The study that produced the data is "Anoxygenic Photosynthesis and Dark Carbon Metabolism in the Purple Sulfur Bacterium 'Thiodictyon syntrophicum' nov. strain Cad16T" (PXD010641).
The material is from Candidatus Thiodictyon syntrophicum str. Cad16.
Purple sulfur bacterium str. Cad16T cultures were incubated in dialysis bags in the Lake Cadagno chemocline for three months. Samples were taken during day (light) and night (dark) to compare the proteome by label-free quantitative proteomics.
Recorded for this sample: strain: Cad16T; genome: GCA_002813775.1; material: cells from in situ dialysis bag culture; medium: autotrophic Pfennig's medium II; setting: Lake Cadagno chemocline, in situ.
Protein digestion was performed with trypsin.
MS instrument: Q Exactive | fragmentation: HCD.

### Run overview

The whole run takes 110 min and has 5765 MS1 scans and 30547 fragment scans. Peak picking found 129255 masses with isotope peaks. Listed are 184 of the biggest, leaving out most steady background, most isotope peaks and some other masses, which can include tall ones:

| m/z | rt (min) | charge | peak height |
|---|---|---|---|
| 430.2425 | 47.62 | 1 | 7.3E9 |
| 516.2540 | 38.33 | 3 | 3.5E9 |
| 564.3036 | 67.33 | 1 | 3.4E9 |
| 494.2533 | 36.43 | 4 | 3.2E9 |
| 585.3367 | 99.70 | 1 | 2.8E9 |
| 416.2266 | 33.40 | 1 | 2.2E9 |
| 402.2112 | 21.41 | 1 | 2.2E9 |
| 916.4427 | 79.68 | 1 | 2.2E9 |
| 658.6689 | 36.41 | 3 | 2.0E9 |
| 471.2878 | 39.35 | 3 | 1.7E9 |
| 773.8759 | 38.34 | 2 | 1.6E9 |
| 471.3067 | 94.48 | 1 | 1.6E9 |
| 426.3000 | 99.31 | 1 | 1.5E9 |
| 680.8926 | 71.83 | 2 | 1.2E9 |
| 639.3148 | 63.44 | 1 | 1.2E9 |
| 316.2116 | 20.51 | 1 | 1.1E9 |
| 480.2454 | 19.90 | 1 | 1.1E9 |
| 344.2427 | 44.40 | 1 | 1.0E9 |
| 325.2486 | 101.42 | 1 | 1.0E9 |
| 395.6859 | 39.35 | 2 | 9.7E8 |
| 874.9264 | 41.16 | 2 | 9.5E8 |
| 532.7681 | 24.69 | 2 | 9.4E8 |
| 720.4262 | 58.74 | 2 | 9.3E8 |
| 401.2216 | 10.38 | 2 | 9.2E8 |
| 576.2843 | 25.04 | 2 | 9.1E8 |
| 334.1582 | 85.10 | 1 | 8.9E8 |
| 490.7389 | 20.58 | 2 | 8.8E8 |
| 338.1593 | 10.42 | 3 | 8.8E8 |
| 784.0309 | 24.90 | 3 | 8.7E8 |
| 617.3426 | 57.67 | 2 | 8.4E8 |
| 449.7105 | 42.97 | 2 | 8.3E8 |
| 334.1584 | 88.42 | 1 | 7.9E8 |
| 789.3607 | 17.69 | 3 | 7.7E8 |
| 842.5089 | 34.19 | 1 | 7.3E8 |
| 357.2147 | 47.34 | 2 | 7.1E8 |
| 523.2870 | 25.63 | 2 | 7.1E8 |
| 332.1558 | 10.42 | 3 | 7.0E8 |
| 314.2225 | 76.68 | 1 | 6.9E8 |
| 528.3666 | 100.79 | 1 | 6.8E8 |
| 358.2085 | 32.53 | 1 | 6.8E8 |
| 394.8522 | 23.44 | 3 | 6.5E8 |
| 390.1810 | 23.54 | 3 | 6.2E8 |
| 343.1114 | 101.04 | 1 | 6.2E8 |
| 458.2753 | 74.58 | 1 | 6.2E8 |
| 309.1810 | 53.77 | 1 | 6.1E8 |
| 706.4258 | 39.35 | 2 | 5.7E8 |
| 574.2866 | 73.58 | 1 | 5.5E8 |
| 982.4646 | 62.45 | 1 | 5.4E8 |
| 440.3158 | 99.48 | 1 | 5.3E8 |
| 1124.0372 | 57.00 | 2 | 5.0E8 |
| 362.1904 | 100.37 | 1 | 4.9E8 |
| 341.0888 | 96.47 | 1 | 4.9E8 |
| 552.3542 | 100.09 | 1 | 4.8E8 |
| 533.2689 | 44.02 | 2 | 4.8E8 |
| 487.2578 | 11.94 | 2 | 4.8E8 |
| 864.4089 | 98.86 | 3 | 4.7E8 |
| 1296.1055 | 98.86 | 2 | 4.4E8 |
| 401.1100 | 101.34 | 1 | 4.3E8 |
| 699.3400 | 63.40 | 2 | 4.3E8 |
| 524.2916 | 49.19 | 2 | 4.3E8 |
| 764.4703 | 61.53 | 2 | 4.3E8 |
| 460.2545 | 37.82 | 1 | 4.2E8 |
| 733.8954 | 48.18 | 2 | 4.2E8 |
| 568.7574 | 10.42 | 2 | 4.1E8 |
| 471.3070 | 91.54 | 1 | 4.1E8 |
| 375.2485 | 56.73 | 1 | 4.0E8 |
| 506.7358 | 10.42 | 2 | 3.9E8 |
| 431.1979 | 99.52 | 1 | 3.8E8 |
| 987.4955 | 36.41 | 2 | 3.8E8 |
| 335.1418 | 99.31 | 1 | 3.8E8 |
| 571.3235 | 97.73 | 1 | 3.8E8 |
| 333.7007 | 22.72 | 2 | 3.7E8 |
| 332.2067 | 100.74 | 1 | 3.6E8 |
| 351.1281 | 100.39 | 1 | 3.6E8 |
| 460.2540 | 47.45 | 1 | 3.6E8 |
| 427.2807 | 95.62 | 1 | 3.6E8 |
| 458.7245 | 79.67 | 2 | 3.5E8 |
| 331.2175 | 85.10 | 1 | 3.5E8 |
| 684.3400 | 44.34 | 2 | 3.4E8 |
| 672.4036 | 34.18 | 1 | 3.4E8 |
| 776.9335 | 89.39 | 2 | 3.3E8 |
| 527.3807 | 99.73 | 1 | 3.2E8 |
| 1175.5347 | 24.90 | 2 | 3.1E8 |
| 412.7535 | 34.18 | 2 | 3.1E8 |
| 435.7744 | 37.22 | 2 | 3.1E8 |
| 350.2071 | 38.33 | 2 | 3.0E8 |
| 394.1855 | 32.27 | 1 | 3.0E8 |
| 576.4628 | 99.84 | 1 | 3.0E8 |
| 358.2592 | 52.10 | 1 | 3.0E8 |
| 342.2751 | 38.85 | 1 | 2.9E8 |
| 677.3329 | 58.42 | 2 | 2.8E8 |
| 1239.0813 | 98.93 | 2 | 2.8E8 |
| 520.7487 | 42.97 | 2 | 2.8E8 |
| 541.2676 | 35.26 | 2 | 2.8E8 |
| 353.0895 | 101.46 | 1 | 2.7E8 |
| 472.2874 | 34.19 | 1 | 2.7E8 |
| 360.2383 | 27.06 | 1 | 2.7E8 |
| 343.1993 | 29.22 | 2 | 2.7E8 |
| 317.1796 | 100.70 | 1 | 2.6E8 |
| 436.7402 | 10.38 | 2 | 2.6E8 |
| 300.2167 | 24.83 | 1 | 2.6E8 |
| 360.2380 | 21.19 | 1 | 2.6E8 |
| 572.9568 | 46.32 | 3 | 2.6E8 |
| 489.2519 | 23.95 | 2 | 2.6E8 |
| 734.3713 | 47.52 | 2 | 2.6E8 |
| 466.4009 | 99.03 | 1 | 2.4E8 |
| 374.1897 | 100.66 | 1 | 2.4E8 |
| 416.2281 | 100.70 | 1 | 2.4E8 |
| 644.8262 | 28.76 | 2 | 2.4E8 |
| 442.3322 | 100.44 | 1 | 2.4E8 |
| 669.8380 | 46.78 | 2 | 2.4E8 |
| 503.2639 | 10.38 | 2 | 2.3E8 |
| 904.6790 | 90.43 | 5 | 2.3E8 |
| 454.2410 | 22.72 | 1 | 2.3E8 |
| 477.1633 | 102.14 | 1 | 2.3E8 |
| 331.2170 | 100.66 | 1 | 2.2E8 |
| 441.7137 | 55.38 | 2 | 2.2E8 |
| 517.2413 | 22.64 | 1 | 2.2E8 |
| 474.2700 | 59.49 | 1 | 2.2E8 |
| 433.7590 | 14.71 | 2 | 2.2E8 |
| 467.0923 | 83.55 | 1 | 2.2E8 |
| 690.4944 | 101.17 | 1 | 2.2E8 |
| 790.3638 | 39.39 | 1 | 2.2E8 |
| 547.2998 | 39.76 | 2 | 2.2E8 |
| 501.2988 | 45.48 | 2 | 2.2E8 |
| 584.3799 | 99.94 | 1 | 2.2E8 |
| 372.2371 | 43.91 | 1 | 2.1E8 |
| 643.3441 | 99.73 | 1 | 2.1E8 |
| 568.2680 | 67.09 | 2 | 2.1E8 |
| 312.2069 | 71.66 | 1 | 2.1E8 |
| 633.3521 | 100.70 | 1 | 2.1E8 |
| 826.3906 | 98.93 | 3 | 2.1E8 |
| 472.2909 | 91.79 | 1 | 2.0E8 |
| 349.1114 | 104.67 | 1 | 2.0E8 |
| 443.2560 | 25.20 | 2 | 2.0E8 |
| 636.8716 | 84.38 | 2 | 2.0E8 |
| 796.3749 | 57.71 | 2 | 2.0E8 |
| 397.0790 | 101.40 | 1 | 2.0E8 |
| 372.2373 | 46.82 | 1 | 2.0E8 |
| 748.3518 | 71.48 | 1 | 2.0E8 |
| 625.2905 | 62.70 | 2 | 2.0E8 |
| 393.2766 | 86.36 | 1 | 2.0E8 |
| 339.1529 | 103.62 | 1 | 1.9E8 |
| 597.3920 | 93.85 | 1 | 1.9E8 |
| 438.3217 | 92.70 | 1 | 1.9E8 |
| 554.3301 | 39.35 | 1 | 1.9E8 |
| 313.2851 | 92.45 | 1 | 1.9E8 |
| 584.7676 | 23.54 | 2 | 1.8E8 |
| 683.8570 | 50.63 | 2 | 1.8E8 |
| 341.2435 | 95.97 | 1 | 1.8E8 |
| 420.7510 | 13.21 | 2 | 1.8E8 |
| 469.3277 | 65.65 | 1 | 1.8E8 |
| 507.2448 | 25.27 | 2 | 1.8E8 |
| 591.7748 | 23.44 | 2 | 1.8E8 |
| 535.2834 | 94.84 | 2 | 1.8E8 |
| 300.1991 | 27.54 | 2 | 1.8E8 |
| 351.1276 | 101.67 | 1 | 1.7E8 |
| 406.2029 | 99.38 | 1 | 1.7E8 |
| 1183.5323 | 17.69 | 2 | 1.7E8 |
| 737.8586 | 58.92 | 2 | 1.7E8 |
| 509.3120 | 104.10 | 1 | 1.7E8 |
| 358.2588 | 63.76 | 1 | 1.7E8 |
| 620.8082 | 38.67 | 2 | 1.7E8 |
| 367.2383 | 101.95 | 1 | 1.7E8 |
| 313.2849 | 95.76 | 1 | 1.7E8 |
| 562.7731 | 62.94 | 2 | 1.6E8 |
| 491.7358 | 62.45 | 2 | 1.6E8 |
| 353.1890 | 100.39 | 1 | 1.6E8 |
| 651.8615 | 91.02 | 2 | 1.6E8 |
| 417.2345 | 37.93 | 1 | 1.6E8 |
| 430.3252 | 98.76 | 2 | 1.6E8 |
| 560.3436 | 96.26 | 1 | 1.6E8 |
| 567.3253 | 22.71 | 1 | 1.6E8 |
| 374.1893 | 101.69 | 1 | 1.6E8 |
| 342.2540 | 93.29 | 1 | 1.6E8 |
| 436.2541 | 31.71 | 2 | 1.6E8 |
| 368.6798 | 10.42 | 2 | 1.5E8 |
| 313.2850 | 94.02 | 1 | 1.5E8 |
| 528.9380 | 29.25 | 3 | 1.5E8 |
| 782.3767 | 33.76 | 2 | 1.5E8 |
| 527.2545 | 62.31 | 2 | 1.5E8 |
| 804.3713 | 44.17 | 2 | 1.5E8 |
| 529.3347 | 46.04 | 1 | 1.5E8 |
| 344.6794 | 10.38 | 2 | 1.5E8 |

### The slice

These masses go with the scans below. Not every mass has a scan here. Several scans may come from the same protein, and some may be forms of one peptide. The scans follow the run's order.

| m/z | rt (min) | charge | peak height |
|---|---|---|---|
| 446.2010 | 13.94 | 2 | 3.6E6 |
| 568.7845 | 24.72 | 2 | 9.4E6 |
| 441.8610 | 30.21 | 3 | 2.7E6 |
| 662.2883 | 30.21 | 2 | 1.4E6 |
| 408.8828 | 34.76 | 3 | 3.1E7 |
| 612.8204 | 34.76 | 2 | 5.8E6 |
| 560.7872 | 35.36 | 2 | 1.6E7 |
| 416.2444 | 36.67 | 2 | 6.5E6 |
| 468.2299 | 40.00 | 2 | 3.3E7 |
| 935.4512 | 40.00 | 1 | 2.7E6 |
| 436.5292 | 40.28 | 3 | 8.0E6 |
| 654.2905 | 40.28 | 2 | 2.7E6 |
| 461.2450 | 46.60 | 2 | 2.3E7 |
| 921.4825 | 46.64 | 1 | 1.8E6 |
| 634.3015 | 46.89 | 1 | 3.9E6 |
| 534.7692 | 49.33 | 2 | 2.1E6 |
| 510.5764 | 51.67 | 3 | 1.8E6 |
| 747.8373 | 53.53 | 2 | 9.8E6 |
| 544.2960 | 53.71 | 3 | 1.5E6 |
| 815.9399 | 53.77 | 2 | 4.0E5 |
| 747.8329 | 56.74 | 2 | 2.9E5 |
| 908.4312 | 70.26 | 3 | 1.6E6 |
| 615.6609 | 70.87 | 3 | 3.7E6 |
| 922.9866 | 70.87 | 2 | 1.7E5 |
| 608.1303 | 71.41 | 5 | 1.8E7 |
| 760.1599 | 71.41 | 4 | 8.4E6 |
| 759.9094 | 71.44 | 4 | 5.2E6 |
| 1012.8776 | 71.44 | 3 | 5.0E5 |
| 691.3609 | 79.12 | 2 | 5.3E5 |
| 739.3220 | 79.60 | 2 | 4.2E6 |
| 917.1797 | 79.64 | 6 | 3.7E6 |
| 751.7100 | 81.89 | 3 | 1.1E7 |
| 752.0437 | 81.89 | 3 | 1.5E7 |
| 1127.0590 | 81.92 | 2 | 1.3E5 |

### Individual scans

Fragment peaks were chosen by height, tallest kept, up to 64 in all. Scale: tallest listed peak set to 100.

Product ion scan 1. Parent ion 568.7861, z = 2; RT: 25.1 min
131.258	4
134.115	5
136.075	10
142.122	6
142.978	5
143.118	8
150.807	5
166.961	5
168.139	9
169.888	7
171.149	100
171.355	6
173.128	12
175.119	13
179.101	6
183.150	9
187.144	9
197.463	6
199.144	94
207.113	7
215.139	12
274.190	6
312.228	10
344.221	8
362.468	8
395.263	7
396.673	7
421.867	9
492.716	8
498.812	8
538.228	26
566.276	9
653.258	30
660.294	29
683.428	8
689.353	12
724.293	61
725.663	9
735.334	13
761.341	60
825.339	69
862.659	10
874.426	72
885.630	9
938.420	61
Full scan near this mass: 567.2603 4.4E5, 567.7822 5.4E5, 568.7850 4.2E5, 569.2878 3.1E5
Labelled peaks: {"175.119": "y1+", "538.228": "y4+", "653.258": "y5+", "724.293": "y6+", "825.339": "y7+", "938.420": "y8+", "199.144": "b2+", "312.228": "b3+", "660.294": "y6-CH4SO+", "761.341": "y7-CH4SO+", "874.426": "y8-CH4SO+", "395.263": "b4-H2O+", "171.149": "a2+", "187.144": "internal IT-CO", "215.139": "internal IT"}
Interpretation: VVITADESM(ox)R
Confidence: 99%
Not ruled out: none close
Protein: Acetyl-coenzyme A synthetase (acsA, A0A2K8UFN0, Candidatus Thiodictyon)

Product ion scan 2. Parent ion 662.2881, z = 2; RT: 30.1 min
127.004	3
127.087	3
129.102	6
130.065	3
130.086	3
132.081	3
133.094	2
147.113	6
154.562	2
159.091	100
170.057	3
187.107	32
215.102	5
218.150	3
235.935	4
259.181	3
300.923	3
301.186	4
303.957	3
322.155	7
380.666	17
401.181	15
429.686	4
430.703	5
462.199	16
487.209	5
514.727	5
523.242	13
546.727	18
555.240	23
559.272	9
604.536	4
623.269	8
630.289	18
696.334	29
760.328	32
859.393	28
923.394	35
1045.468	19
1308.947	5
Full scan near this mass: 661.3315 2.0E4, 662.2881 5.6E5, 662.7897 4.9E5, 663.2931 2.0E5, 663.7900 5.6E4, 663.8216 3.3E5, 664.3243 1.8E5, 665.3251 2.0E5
Labelled peaks: {"147.113": "y1+", "218.150": "y2+", "623.269": "y5+", "760.328": "y6+", "380.666": "y6++", "923.394": "y7+", "462.199": "y7++", "555.240": "y8++", "215.102": "b2+", "401.181": "b3+", "129.102": "y1-H2O+", "130.086": "y1-NH3+", "301.186": "y3-CH4SO+", "559.272": "y5-CH4SO+", "696.334": "y6-CH4SO+", "859.393": "y7-CH4SO+", "1045.468": "y8-CH4SO+", "523.242": "y8-CH4SO++", "546.727": "y8-NH3++", "187.107": "a2+", "630.289": "precursor-CH4SO++", "487.209": "internal WYH", "159.091": "immonium W"}
Interpretation: DVWYHEEM(ox)AK
Confidence: 99%
Not ruled out: none close
Protein: Acetyl-coenzyme A synthetase (acsA, A0A2K8UFN0, Candidatus Thiodictyon)

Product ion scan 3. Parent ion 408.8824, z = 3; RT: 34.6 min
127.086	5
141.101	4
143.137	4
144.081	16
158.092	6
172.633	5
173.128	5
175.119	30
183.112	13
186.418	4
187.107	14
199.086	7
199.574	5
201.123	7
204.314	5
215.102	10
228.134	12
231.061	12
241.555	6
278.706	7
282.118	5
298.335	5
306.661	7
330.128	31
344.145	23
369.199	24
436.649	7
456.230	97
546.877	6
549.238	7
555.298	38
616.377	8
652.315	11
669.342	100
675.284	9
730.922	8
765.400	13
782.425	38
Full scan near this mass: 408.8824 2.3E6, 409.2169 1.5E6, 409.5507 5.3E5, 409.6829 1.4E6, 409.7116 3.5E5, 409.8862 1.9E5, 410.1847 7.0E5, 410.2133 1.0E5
Labelled peaks: {"175.119": "y1+", "369.199": "y3+", "456.230": "y4+", "555.298": "y5+", "669.342": "y6+", "782.425": "y7+", "344.145": "b3+", "158.092": "y1-NH3+", "652.315": "y6-NH3+", "765.400": "y7-NH3+", "201.123": "a2+", "187.107": "internal VS", "215.102": "internal DV", "228.134": "internal LN", "231.061": "internal DD", "282.118": "internal SGH", "330.128": "internal DDV"}
Interpretation: IDDVLNVSGHR
Confidence: 99%
Not ruled out: none close
Protein: Acetyl-coenzyme A synthetase (acsA, A0A2K8UFN0, Candidatus Thiodictyon)

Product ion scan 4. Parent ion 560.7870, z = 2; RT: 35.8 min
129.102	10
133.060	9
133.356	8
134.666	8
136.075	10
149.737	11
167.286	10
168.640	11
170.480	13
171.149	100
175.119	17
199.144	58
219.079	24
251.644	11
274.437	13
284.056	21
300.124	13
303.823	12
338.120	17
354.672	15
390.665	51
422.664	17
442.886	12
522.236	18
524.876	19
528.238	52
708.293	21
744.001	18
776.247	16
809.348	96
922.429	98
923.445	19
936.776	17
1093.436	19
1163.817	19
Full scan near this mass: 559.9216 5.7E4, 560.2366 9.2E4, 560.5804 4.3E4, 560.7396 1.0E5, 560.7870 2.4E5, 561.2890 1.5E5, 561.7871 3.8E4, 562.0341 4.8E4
Against scan 1, the neutral mass is about 16.00 Da lighter. Recurring here: scan 1's b2+ and y1+. Shifted by that mass: that scan's y4+ to 522.236, y6+ to 708.293, y7+ to 809.348, y8+ to 922.429.
Labelled peaks: {"175.119": "y1+", "522.236": "y4+", "708.293": "y6+", "809.348": "y7+", "922.429": "y8+", "199.144": "b2+", "171.149": "a2+", "219.079": "internal SM"}
Interpretation: VVITADESMR
Confidence: 99%
Not ruled out: none close
Protein: Acetyl-coenzyme A synthetase (acsA, A0A2K8UFN0, Candidatus Thiodictyon)

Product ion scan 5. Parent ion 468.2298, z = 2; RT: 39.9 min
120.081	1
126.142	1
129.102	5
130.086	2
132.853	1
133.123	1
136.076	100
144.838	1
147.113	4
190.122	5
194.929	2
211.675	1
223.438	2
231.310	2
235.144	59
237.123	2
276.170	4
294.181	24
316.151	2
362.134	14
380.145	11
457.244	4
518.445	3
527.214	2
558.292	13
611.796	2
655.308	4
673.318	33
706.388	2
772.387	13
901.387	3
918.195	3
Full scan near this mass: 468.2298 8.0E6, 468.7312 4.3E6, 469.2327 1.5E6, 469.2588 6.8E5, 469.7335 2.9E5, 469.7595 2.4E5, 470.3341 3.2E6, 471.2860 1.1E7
Labelled peaks: {"147.113": "y1+", "294.181": "y2+", "457.244": "y3+", "558.292": "y4+", "673.318": "y5+", "772.387": "y6+", "129.102": "y1-H2O+", "130.086": "y1-NH3+", "276.170": "y2-H2O+", "655.308": "y5-H2O+", "235.144": "a2+", "316.151": "internal VDT", "362.134": "internal DTY-H2O", "380.145": "internal DTY", "527.214": "internal DTYF", "120.081": "immonium F", "136.076": "immonium Y"}
Interpretation: YVDTYFK
Confidence: 99%
Not ruled out: none close
Protein: Acetyl-coenzyme A synthetase (acsA, A0A2K8UFN0, Candidatus Thiodictyon)

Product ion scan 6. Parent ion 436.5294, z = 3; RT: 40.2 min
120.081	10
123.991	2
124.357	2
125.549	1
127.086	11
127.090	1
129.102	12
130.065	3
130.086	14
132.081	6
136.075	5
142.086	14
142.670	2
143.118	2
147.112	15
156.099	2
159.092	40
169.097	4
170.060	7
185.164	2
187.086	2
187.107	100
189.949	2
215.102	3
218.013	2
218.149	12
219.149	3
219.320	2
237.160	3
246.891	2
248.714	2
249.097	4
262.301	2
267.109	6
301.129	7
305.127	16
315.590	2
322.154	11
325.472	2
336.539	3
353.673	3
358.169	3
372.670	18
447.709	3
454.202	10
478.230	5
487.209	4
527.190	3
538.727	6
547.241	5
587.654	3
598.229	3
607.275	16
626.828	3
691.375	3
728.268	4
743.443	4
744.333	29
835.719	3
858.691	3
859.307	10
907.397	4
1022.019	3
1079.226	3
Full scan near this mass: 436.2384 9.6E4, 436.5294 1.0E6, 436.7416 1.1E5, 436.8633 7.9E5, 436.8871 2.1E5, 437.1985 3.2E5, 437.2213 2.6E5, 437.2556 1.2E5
Against scan 2, this peptide measures about 16.00 Da lighter. Shared peaks include scan 2's b2+, y1+ and y2+. Shifted by that mass, divided by the ion's charge: scan 2's y5+ to 607.275, y6+ to 744.333, y6++ to 372.670, y7+ to 907.397, y7++ to 454.202.
Labelled peaks: {"147.112": "y1+", "218.149": "y2+", "478.230": "y4+", "607.275": "y5+", "744.333": "y6+", "372.670": "y6++", "907.397": "y7+", "454.202": "y7++", "547.241": "y8++", "215.102": "b2+", "129.102": "y1-H2O+", "130.086": "y1-NH3+", "538.727": "y8-NH3++", "187.107": "a2+", "249.097": "internal HE-H2O", "267.109": "internal HE", "301.129": "internal YH", "487.209": "internal WYH", "527.190": "internal HEEM", "136.075": "immonium Y", "159.092": "immonium W"}
Interpretation: DVWYHEEMAK
Confidence: 99%
Not ruled out: none close
Protein: Acetyl-coenzyme A synthetase (acsA, A0A2K8UFN0, Candidatus Thiodictyon)

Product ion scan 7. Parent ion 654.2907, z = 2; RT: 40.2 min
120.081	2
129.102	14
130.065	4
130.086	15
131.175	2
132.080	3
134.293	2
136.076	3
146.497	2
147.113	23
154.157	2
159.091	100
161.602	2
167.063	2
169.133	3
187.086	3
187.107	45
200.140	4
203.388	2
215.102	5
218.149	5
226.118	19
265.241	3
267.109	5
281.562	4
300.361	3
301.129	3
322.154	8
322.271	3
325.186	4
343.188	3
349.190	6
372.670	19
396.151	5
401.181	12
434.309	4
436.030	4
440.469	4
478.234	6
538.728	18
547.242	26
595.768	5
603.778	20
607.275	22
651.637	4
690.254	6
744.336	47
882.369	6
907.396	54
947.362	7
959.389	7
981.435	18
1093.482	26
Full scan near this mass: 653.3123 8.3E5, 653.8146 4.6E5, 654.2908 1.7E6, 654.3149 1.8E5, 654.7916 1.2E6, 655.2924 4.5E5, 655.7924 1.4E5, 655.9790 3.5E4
Same neutral mass as scan 6, at another charge and at about the same time. Shared peaks include that scan's y1+, y2+, y4+, y5+, y6+, y6++, y7+ and y8++.
Labelled peaks: {"147.113": "y1+", "218.149": "y2+", "349.190": "y3+", "478.234": "y4+", "607.275": "y5+", "744.336": "y6+", "372.670": "y6++", "907.396": "y7+", "1093.482": "y8+", "547.242": "y8++", "215.102": "b2+", "401.181": "b3+", "959.389": "b7+", "129.102": "y1-H2O+", "130.086": "y1-NH3+", "200.140": "y2-H2O+", "538.728": "y8-NH3++", "187.107": "a2+", "267.109": "internal HE", "301.129": "internal YH", "396.151": "internal HEE", "136.076": "immonium Y", "159.091": "immonium W"}
Interpretation: DVWYHEEMAK
Confidence: 99%
Not ruled out: none close
Protein: Acetyl-coenzyme A synthetase (acsA, A0A2K8UFN0, Candidatus Thiodictyon)

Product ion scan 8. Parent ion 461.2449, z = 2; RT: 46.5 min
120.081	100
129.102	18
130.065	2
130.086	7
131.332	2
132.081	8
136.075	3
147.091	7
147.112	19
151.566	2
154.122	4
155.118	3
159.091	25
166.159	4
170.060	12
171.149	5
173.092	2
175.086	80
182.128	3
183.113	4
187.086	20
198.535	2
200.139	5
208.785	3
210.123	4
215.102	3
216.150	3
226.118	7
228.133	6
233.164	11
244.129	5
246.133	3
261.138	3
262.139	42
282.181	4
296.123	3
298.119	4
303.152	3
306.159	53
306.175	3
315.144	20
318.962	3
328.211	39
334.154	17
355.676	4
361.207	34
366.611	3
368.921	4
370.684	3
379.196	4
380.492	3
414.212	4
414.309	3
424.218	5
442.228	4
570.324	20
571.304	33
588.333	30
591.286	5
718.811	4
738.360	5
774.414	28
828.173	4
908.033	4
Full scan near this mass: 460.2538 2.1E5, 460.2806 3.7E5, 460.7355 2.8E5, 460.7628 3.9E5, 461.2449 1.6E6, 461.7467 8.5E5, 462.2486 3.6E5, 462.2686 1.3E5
Labelled peaks: {"147.112": "y1+", "262.139": "y2+", "361.207": "y3+", "588.333": "y5+", "774.414": "y6+", "334.154": "b2+", "129.102": "y1-H2O+", "130.086": "y1-NH3+", "244.129": "y2-H2O+", "570.324": "y5-H2O+", "571.304": "y5-NH3+", "379.196": "y6-NH3++", "306.159": "a2+", "200.139": "internal QV-CO", "215.102": "internal VD", "228.133": "internal QV", "315.144": "internal WQ", "414.212": "internal WQV", "442.228": "internal QVVD", "120.081": "immonium F", "159.091": "immonium W"}
Interpretation: FWQVVDK
Confidence: 99%
Not ruled out: none close
Protein: Acetyl-coenzyme A synthetase (acsA, A0A2K8UFN0, Candidatus Thiodictyon)

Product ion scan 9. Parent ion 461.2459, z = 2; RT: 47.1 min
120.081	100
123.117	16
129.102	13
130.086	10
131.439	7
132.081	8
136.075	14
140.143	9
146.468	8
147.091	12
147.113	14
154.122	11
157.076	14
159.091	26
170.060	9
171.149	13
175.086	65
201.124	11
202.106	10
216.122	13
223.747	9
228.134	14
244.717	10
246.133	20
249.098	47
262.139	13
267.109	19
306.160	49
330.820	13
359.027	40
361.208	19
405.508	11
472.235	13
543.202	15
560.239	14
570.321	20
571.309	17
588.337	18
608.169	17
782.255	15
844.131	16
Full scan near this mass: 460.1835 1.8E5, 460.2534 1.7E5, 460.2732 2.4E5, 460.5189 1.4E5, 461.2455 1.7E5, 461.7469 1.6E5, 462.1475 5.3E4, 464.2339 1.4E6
Same precursor as scan 8. Recurring here: scan 8's y1+, y2+, y3+ and y5+.
Labelled peaks: {"147.113": "y1+", "262.139": "y2+", "361.208": "y3+", "588.337": "y5+", "129.102": "y1-H2O+", "130.086": "y1-NH3+", "570.321": "y5-H2O+", "571.309": "y5-NH3+", "306.160": "a2+", "120.081": "immonium F", "159.091": "immonium W"}
Interpretation: FWQVVDK
Confidence: 95%
Not ruled out: none close
Protein: Acetyl-coenzyme A synthetase (acsA, A0A2K8UFN0, Candidatus Thiodictyon)

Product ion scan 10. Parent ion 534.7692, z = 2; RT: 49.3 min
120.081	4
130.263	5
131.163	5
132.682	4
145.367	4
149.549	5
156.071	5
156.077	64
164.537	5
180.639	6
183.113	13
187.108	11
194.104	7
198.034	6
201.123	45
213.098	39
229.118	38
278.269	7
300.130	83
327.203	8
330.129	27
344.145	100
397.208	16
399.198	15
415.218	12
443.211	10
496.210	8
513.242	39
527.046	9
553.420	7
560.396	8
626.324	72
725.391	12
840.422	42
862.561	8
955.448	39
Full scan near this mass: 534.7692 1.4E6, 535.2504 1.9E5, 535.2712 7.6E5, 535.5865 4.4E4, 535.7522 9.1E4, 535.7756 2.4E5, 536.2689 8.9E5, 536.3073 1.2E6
Against scan 3, the neutral mass is about 156.10 Da lighter. Recurring here: that scan's b3+. Shifted by that mass: that scan's y3+ to 213.098 (y2+ here), y4+ to 300.130 (y3+ here), y5+ to 399.198 (y4+ here), y6+ to 513.242 (y5+ here), y7+ to 626.324 (y6+ here).
Labelled peaks: {"156.077": "y1+", "213.098": "y2+", "300.130": "y3+", "399.198": "y4+", "513.242": "y5+", "626.324": "y6+", "725.391": "y7+", "840.422": "y8+", "955.448": "y9+", "229.118": "b2+", "344.145": "b3+", "443.211": "b4+", "496.210": "y5-NH3+", "201.123": "a2+", "415.218": "a4+", "187.108": "internal VS", "327.203": "internal VLN", "330.129": "internal DDV"}
Interpretation: IDDVLNVSGH
Confidence: 99%
Not ruled out: none close
Protein: Acetyl-coenzyme A synthetase (acsA, A0A2K8UFN0, Candidatus Thiodictyon)

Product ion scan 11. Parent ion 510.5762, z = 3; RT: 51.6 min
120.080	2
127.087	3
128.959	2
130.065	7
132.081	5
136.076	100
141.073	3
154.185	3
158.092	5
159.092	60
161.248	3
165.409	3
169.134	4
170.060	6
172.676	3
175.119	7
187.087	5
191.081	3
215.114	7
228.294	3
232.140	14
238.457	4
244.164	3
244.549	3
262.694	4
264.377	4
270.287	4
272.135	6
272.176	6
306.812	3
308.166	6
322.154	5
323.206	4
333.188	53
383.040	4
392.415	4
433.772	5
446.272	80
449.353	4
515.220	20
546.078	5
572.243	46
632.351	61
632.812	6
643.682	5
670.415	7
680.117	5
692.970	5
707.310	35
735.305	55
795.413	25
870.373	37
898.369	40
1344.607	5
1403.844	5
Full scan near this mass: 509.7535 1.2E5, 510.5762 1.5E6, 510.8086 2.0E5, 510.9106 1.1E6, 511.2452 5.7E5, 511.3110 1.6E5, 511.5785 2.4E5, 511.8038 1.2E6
Labelled peaks: {"175.119": "y1+", "232.140": "y2+", "333.188": "y3+", "446.272": "y4+", "632.351": "y5+", "795.413": "y6+", "272.135": "b2+", "515.220": "b4+", "572.243": "b5+", "735.305": "b6+", "898.369": "b7+", "158.092": "y1-NH3+", "215.114": "y2-NH3+", "308.166": "y5-NH3++", "707.310": "a6+", "870.373": "a7+", "136.076": "immonium Y", "159.092": "immonium W"}
Interpretation: RDQDGYYWITGR
Confidence: 99%
Not ruled out: none close
Protein: Acetyl-coenzyme A synthetase (acsA, A0A2K8UFN0, Candidatus Thiodictyon)

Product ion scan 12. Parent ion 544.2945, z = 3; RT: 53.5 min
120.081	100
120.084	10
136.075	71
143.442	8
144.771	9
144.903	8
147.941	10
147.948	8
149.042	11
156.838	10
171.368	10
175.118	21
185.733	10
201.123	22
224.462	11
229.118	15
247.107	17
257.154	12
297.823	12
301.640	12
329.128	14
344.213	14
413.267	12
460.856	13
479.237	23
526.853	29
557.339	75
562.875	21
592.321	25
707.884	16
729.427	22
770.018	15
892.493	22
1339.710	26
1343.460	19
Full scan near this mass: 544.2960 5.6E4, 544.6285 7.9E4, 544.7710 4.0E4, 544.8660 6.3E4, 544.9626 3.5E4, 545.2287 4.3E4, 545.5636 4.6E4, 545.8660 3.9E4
Labelled peaks: {"175.118": "y1+", "557.339": "y5+", "729.427": "y7+", "892.493": "y8+", "479.237": "b4+", "592.321": "b5+", "120.081": "immonium F", "136.075": "immonium Y"}
Interpretation: HQVNIFYTAPTAIR
Confidence: 90%
Not ruled out: none close
Protein: Acetyl-coenzyme A synthetase (acsA, A0A2K8UFN0, Candidatus Thiodictyon)

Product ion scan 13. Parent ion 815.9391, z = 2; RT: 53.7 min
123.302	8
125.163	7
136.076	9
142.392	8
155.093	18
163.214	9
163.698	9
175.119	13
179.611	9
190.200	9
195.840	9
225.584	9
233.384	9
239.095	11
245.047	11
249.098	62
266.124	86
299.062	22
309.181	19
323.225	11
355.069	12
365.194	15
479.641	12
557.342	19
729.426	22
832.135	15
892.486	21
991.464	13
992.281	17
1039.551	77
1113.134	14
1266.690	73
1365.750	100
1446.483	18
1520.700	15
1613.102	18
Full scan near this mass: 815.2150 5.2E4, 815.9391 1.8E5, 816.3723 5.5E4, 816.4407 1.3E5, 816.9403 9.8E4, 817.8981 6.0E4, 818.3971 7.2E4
Same neutral mass as scan 12, at another charge and at about the same time. Recurring here: scan 12's y1+, y5+, y7+ and y8+.
Labelled peaks: {"175.119": "y1+", "557.342": "y5+", "729.426": "y7+", "892.486": "y8+", "1039.551": "y9+", "1266.690": "y11+", "1365.750": "y12+", "266.124": "b2+", "365.194": "b3+", "249.098": "b2-NH3+", "136.076": "immonium Y"}
Interpretation: HQVNIFYTAPTAIR
Confidence: 99%
Not ruled out: none close
Protein: Acetyl-coenzyme A synthetase (acsA, A0A2K8UFN0, Candidatus Thiodictyon)

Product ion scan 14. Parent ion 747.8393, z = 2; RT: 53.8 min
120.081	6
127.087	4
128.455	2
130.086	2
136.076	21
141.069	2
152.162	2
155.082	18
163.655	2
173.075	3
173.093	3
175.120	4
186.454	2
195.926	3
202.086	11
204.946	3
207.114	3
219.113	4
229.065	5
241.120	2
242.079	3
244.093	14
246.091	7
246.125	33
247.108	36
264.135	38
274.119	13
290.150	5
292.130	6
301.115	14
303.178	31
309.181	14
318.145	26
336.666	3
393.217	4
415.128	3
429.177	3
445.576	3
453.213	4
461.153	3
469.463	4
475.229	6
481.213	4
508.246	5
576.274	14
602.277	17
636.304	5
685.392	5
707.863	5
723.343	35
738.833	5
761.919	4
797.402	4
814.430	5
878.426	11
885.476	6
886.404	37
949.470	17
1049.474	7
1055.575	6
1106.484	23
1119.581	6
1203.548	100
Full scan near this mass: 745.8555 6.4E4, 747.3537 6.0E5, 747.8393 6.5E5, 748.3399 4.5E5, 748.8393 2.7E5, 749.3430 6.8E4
Labelled peaks: {"175.120": "y1+", "303.178": "y3+", "475.229": "y5+", "576.274": "y6+", "723.343": "y7+", "886.404": "y8+", "1049.474": "y9+", "1106.484": "y10+", "1203.548": "y11+", "602.277": "y11++", "292.130": "b2+", "274.119": "b2-H2O+", "429.177": "b4-NH3+", "264.135": "a2+", "738.833": "precursor-H2O++", "127.087": "internal PG-CO", "155.082": "internal PG", "244.093": "internal DGA", "301.115": "internal GDGA", "318.145": "internal YPG", "120.081": "immonium F", "136.076": "immonium Y"}
Interpretation: QYPGYYFTGDGAR
Confidence: 99%
Not ruled out: none close
Protein: Acetyl-coenzyme A synthetase (acsA, A0A2K8UFN0, Candidatus Thiodictyon)
Probably co-isolated: MNEGLAEIQDM(ox)VK, 2+, precursor 747.35. Ions: b2+ 246.091, y3+ 393.217, y4+ 508.246, y5+ 636.304, y7+ 878.426, y8+ 949.470, y10+ 1119.581

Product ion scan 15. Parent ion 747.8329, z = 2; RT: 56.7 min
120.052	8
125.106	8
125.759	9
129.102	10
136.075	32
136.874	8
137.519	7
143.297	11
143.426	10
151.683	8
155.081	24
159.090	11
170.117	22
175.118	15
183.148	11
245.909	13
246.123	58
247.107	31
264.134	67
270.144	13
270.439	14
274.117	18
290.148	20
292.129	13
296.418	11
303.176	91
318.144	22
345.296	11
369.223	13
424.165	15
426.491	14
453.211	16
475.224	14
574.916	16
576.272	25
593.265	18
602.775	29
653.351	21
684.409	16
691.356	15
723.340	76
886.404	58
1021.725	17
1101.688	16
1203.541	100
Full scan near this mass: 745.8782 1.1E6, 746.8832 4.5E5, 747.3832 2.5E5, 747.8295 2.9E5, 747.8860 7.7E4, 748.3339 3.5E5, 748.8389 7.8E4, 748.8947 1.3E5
The same precursor as scan 14, but 3 min later. Shared peaks include that scan's b2+, y1+, y3+, y5+, y6+, y7+, y8+ and y11+.
Labelled peaks: {"175.118": "y1+", "303.176": "y3+", "475.224": "y5+", "576.272": "y6+", "723.340": "y7+", "886.404": "y8+", "1203.541": "y11+", "292.129": "b2+", "593.265": "y11-H2O++", "274.117": "b2-H2O+", "264.134": "a2+", "155.081": "internal PG", "318.144": "internal YPG", "136.075": "immonium Y"}
Interpretation: QYPGYYFTGDGAR
Confidence: 90%
Not ruled out: none close
Protein: Acetyl-coenzyme A synthetase (acsA, A0A2K8UFN0, Candidatus Thiodictyon)

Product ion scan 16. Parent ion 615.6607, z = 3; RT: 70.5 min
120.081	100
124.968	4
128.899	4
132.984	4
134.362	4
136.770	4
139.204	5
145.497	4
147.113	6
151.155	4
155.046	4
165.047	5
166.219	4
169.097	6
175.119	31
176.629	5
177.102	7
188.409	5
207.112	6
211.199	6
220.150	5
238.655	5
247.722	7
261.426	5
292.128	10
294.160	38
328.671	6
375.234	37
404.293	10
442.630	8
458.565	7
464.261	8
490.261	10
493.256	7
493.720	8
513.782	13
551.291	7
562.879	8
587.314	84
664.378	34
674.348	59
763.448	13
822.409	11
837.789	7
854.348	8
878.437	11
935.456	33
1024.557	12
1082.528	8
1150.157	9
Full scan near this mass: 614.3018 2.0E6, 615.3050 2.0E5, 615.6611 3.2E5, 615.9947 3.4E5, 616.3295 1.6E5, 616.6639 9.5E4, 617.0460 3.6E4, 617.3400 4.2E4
Labelled peaks: {"175.119": "y1+", "375.234": "y3+", "490.261": "y4+", "587.314": "y5+", "294.160": "y5++", "674.348": "y6+", "878.437": "y8+", "935.456": "y9+", "1082.528": "y10+", "464.261": "b5+", "551.291": "b6+", "664.378": "b7+", "763.448": "b8+", "1024.557": "b11+", "328.671": "y6-H2O++", "292.128": "internal GFS", "120.081": "immonium F"}
Interpretation: VGAVHSIVFGGFSPDSLR
Confidence: 99%
Not ruled out: none close
Protein: Acetyl-coenzyme A synthetase (acsA, A0A2K8UFN0, Candidatus Thiodictyon)

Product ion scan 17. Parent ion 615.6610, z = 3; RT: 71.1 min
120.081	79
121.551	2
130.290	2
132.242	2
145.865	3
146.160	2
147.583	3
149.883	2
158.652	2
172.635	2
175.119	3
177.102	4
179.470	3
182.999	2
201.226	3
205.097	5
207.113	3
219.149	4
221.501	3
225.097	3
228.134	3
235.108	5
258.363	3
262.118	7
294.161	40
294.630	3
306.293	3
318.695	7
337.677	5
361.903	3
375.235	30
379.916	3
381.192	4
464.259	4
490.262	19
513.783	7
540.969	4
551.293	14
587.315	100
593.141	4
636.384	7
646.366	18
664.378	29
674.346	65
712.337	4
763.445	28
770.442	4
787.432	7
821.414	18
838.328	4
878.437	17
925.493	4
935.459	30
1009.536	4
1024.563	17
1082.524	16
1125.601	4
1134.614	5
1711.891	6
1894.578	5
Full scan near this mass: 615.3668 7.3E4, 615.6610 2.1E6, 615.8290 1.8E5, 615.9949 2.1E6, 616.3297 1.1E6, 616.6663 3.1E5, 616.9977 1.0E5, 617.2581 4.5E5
The same precursor as scan 16. Recurring here: that scan's y3+, y4+, y5+, y5++, y6+, y8+, y9+ and y10+.
Labelled peaks: {"175.119": "y1+", "375.235": "y3+", "490.262": "y4+", "587.315": "y5+", "294.161": "y5++", "674.346": "y6+", "337.677": "y6++", "821.414": "y7+", "878.437": "y8+", "935.459": "y9+", "1082.524": "y10+", "228.134": "b3+", "464.259": "b5+", "551.293": "b6+", "664.378": "b7+", "763.445": "b8+", "1024.563": "b11+", "646.366": "b7-H2O+", "636.384": "a7+", "177.102": "internal FG-CO", "205.097": "internal FG", "207.113": "internal FS-CO", "225.097": "internal HS", "235.108": "internal FS", "262.118": "internal FGG", "120.081": "immonium F"}
Interpretation: VGAVHSIVFGGFSPDSLR
Confidence: 99%
Not ruled out: none close
Protein: Acetyl-coenzyme A synthetase (acsA, A0A2K8UFN0, Candidatus Thiodictyon)

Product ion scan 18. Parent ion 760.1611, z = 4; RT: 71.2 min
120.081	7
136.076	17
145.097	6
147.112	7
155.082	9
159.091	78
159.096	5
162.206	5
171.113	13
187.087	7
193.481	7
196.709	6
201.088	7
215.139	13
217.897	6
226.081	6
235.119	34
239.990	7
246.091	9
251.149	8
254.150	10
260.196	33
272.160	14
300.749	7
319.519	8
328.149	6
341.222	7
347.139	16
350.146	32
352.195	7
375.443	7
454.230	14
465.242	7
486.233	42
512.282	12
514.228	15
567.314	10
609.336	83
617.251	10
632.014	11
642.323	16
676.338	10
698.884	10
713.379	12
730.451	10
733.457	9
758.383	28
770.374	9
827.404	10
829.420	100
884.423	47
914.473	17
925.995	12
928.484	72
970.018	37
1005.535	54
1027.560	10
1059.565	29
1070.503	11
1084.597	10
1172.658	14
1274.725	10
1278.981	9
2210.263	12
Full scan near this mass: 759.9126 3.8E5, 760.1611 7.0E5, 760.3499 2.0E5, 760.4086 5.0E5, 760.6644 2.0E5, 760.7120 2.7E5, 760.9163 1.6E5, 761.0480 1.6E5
Labelled peaks: {"147.112": "y1+", "260.196": "y2+", "512.282": "y4+", "609.336": "y5+", "829.420": "y7+", "928.484": "y8+", "1027.560": "y9+", "171.113": "b2+", "272.160": "b3+", "1084.597": "b11+", "970.018": "b19++", "1005.535": "b20++", "254.150": "b3-H2O+", "454.230": "b5-H2O+", "567.314": "b6-H2O+", "201.088": "internal AE", "235.119": "internal HP", "251.149": "internal LH", "350.146": "internal PHD", "136.076": "immonium Y"}
Interpretation: LGTAEIESALVLHPHVAEAAVVGYPHDIK at M+1
Confidence: 90%
Not ruled out: none close
Protein: Acetyl-coenzyme A synthetase (acsA, A0A2K8UFN0, Candidatus Thiodictyon)

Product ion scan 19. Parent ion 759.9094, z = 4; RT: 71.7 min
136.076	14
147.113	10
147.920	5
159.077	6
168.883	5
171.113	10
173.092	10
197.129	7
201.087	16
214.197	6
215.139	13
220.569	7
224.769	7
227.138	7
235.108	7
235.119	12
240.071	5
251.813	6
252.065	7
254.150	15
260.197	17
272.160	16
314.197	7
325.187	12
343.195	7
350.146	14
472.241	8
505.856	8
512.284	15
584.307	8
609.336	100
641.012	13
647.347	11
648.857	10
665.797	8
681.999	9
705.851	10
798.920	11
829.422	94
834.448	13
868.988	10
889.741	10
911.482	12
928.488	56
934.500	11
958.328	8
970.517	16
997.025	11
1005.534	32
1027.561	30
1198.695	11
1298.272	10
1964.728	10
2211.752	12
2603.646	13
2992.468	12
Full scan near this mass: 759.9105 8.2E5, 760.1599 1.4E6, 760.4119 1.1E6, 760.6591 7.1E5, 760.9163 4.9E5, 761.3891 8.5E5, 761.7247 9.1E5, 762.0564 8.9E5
Labelled peaks: {"147.113": "y1+", "260.197": "y2+", "512.284": "y4+", "609.336": "y5+", "829.422": "y7+", "928.488": "y8+", "1027.561": "y9+", "171.113": "b2+", "272.160": "b3+", "343.195": "b4+", "472.241": "b5+", "934.500": "b18++", "1005.534": "b20++", "911.482": "y17-H2O++", "254.150": "b3-H2O+", "325.187": "b4-H2O+", "159.077": "internal GT", "173.092": "internal TA", "201.087": "internal AE", "235.119": "internal HP", "350.146": "internal PHD", "136.076": "immonium Y"}
Interpretation: LGTAEIESALVLHPHVAEAAVVGYPHDIK
Confidence: 90%
Not ruled out: none close
Protein: Acetyl-coenzyme A synthetase (acsA, A0A2K8UFN0, Candidatus Thiodictyon)

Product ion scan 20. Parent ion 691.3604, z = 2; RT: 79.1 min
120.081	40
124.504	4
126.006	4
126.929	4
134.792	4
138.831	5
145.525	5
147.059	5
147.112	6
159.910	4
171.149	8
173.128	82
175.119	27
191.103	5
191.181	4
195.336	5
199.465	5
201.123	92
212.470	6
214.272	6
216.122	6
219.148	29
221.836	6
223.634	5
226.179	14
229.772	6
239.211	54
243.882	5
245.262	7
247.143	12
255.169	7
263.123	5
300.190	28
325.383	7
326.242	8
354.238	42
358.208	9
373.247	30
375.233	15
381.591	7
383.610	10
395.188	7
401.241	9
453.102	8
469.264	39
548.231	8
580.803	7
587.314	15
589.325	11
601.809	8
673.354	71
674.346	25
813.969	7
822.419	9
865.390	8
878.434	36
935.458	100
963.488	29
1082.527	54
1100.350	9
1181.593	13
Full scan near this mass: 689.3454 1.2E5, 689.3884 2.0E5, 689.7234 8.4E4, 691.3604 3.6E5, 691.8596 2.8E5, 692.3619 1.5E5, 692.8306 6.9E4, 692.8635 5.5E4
Compared with scan 16, this peptide measures about 463.25 Da lighter. Shared peaks include scan 16's y1+, y3+, y5+, y6+, y8+, y9+ and y10+. Shifted by that mass: that scan's b7+ to 201.123 (b2+ here), b8+ to 300.190 (b3+ here).
Labelled peaks: {"175.119": "y1+", "375.233": "y3+", "587.314": "y5+", "674.346": "y6+", "878.434": "y8+", "935.458": "y9+", "1082.527": "y10+", "1181.593": "y11+", "201.123": "b2+", "300.190": "b3+", "358.208": "y3-NH3+", "173.128": "a2+", "219.148": "internal VF-CO", "247.143": "internal VF", "120.081": "immonium F"}
Interpretation: SIVFGGFSPDSLR
Confidence: 99%
Not ruled out: none close
Protein: Acetyl-coenzyme A synthetase (acsA, A0A2K8UFN0, Candidatus Thiodictyon)

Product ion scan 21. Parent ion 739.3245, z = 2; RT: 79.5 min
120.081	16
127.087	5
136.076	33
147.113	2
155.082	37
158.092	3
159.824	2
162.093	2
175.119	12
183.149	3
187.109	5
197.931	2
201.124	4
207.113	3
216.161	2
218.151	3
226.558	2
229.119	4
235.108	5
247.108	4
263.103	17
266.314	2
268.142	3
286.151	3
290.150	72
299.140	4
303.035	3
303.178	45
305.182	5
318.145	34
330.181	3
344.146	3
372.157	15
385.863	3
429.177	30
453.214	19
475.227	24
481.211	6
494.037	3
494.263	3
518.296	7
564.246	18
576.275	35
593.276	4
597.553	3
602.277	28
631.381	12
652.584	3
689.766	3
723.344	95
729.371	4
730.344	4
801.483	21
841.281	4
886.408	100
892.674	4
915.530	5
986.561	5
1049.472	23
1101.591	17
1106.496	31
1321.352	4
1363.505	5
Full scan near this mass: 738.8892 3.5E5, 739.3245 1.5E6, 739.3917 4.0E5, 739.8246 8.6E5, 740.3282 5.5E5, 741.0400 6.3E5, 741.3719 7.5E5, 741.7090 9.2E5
Against scan 15, this peptide measures about 17.02 Da lighter. The peaks in common include that scan's y1+, y3+, y5+, y6+, y7+ and y8+.
Labelled peaks: {"175.119": "y1+", "303.178": "y3+", "475.227": "y5+", "576.275": "y6+", "723.344": "y7+", "886.408": "y8+", "1049.472": "y9+", "1106.496": "y10+", "602.277": "y11++", "372.157": "b3+", "429.177": "b4+", "158.092": "y1-NH3+", "286.151": "y3-NH3+", "593.276": "y11-H2O++", "247.108": "a2+", "127.087": "internal PG-CO", "155.082": "internal PG", "318.145": "internal YPG", "481.211": "internal YPGY", "120.081": "immonium F", "136.076": "immonium Y"}
Interpretation: (pyro)-QYPGYYFTGDGAR
Confidence: 99%
Not ruled out: none close
Protein: Acetyl-coenzyme A synthetase (acsA, A0A2K8UFN0, Candidatus Thiodictyon)
Probably co-isolated: FDIDANGILNVSAK, 2+, precursor 738.89. Ions: y1+ 147.113, y2+ 218.151, b2+ 263.103, y3+ 305.182, y5+ 518.296, y6+ 631.381, y8+ 801.483, y9+ 915.530, y10+ 986.561, y11+ 1101.591

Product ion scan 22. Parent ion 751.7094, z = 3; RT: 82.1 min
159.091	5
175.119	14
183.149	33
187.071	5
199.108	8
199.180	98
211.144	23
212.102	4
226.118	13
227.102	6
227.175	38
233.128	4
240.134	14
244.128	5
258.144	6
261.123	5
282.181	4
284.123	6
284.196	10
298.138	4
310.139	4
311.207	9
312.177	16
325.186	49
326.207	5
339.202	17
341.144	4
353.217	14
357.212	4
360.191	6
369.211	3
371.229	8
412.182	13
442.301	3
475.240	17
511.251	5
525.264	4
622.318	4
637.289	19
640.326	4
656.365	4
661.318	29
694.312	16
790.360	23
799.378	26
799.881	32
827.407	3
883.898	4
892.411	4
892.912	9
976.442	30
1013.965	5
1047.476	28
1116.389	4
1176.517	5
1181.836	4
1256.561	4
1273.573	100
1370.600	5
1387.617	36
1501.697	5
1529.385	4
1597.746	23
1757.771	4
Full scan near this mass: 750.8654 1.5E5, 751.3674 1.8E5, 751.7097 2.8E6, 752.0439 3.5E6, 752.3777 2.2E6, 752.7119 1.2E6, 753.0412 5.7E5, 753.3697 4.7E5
Labelled peaks: {"175.119": "y1+", "312.177": "y2+", "475.240": "y3+", "661.318": "y4+", "790.360": "y5+", "976.442": "y6+", "1047.476": "y7+", "1176.517": "y8+", "1273.573": "y9+", "637.289": "y9++", "1387.617": "y10+", "694.312": "y10++", "1597.746": "y12+", "799.378": "y12++", "892.411": "y14++", "1013.965": "y17++", "227.175": "b2+", "284.196": "b3+", "371.229": "b4+", "656.365": "b7+", "1370.600": "y10-NH3+", "883.898": "y14-NH3++", "353.217": "b4-H2O+", "199.180": "a2+", "183.149": "internal PI-CO", "187.071": "internal GE", "199.108": "internal EP-CO", "211.144": "internal PI", "212.102": "internal NP", "226.118": "internal GSV-H2O", "227.102": "internal EP", "240.134": "internal LGS-H2O", "244.128": "internal GSV", "258.144": "internal LGS", "284.123": "internal GEP", "298.138": "internal PEA", "325.186": "internal PIN", "341.144": "internal NPE", "357.212": "internal LGSV", "412.182": "internal NPEA", "622.318": "internal PINPEA", "159.091": "immonium W", "799.881": "y12++ isotope"}
Interpretation: ILGSVGEPINPEAWEWYHR
Confidence: 99%
Not ruled out: none close
Protein: Acetyl-coenzyme A synthetase (acsA, A0A2K8UFN0, Candidatus Thiodictyon)

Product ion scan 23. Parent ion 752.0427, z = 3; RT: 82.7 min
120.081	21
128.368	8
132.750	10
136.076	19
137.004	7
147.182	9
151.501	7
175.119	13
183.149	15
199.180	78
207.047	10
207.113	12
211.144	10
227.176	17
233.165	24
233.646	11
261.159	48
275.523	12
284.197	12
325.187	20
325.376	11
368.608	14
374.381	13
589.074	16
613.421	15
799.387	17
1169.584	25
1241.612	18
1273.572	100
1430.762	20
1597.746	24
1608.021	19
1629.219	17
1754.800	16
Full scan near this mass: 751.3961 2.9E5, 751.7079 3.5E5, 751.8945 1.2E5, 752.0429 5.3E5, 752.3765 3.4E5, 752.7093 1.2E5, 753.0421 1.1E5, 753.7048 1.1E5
Labelled peaks: {"175.119": "y1+", "1273.572": "y9+", "1597.746": "y12+", "799.387": "y12++", "227.176": "b2+", "284.197": "b3+", "199.180": "a2+", "183.149": "internal PI-CO", "211.144": "internal PI", "325.187": "internal PIN", "136.076": "immonium Y"}
Interpretation: ILGSVGEPINPEAWEWYHR at M+1
Confidence: 85%
Not ruled out: none close
Protein: Acetyl-coenzyme A synthetase (acsA, A0A2K8UFN0, Candidatus Thiodictyon)

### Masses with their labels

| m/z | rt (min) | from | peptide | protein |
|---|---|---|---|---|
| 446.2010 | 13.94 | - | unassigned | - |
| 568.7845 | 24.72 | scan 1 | VVITADESM(ox)R | acsA |
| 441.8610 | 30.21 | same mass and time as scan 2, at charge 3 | DVWYHEEM(ox)AK | acsA |
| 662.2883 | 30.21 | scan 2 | DVWYHEEM(ox)AK | acsA |
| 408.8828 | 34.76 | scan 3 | IDDVLNVSGHR | acsA |
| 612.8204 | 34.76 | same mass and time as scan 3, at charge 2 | IDDVLNVSGHR | acsA |
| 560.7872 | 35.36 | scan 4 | VVITADESMR | acsA |
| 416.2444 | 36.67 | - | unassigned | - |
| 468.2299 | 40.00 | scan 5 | YVDTYFK | acsA |
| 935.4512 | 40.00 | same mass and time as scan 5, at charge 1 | YVDTYFK | acsA |
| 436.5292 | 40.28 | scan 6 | DVWYHEEMAK | acsA |
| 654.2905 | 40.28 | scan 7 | DVWYHEEMAK | acsA |
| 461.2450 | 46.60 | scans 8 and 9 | FWQVVDK | acsA |
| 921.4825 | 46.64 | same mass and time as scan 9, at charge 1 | FWQVVDK | acsA |
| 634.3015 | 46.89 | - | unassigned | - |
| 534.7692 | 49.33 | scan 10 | IDDVLNVSGH | acsA |
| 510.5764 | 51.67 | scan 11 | RDQDGYYWITGR | acsA |
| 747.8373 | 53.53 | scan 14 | QYPGYYFTGDGAR | acsA |
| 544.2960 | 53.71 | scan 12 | HQVNIFYTAPTAIR | acsA |
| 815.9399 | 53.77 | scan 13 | HQVNIFYTAPTAIR | acsA |
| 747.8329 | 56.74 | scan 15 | QYPGYYFTGDGAR | acsA |
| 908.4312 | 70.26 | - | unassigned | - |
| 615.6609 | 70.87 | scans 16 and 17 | VGAVHSIVFGGFSPDSLR | acsA |
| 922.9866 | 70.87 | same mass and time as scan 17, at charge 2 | VGAVHSIVFGGFSPDSLR | acsA |
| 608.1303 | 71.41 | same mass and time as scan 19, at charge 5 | LGTAEIESALVLHPHVAEAAVVGYPHDIK | acsA |
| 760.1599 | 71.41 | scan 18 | LGTAEIESALVLHPHVAEAAVVGYPHDIK at M+1 | acsA |
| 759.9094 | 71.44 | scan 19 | LGTAEIESALVLHPHVAEAAVVGYPHDIK | acsA |
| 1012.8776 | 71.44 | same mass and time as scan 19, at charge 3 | LGTAEIESALVLHPHVAEAAVVGYPHDIK | acsA |
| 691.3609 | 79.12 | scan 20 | SIVFGGFSPDSLR | acsA |
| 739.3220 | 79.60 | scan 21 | (pyro)-QYPGYYFTGDGAR | acsA |
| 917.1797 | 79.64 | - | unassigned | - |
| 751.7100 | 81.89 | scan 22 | ILGSVGEPINPEAWEWYHR | acsA |
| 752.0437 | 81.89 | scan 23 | ILGSVGEPINPEAWEWYHR at M+1 | acsA |
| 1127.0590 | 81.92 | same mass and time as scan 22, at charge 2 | ILGSVGEPINPEAWEWYHR | acsA |

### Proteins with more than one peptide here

- Scans 1, 2, 3, 4, 5, 6, 7, 8, 9, 10, 11, 12, 13, 14, 15, 16, 17, 18, 19, 20, 21, 22 and 23: 13 peptides of Acetyl-coenzyme A synthetase (acsA, A0A2K8UFN0, Candidatus Thiodictyon). These scans cover residues 156-173, 183-192, 233-242, 341-361, 381-399 and 484-555 of its 648 residues.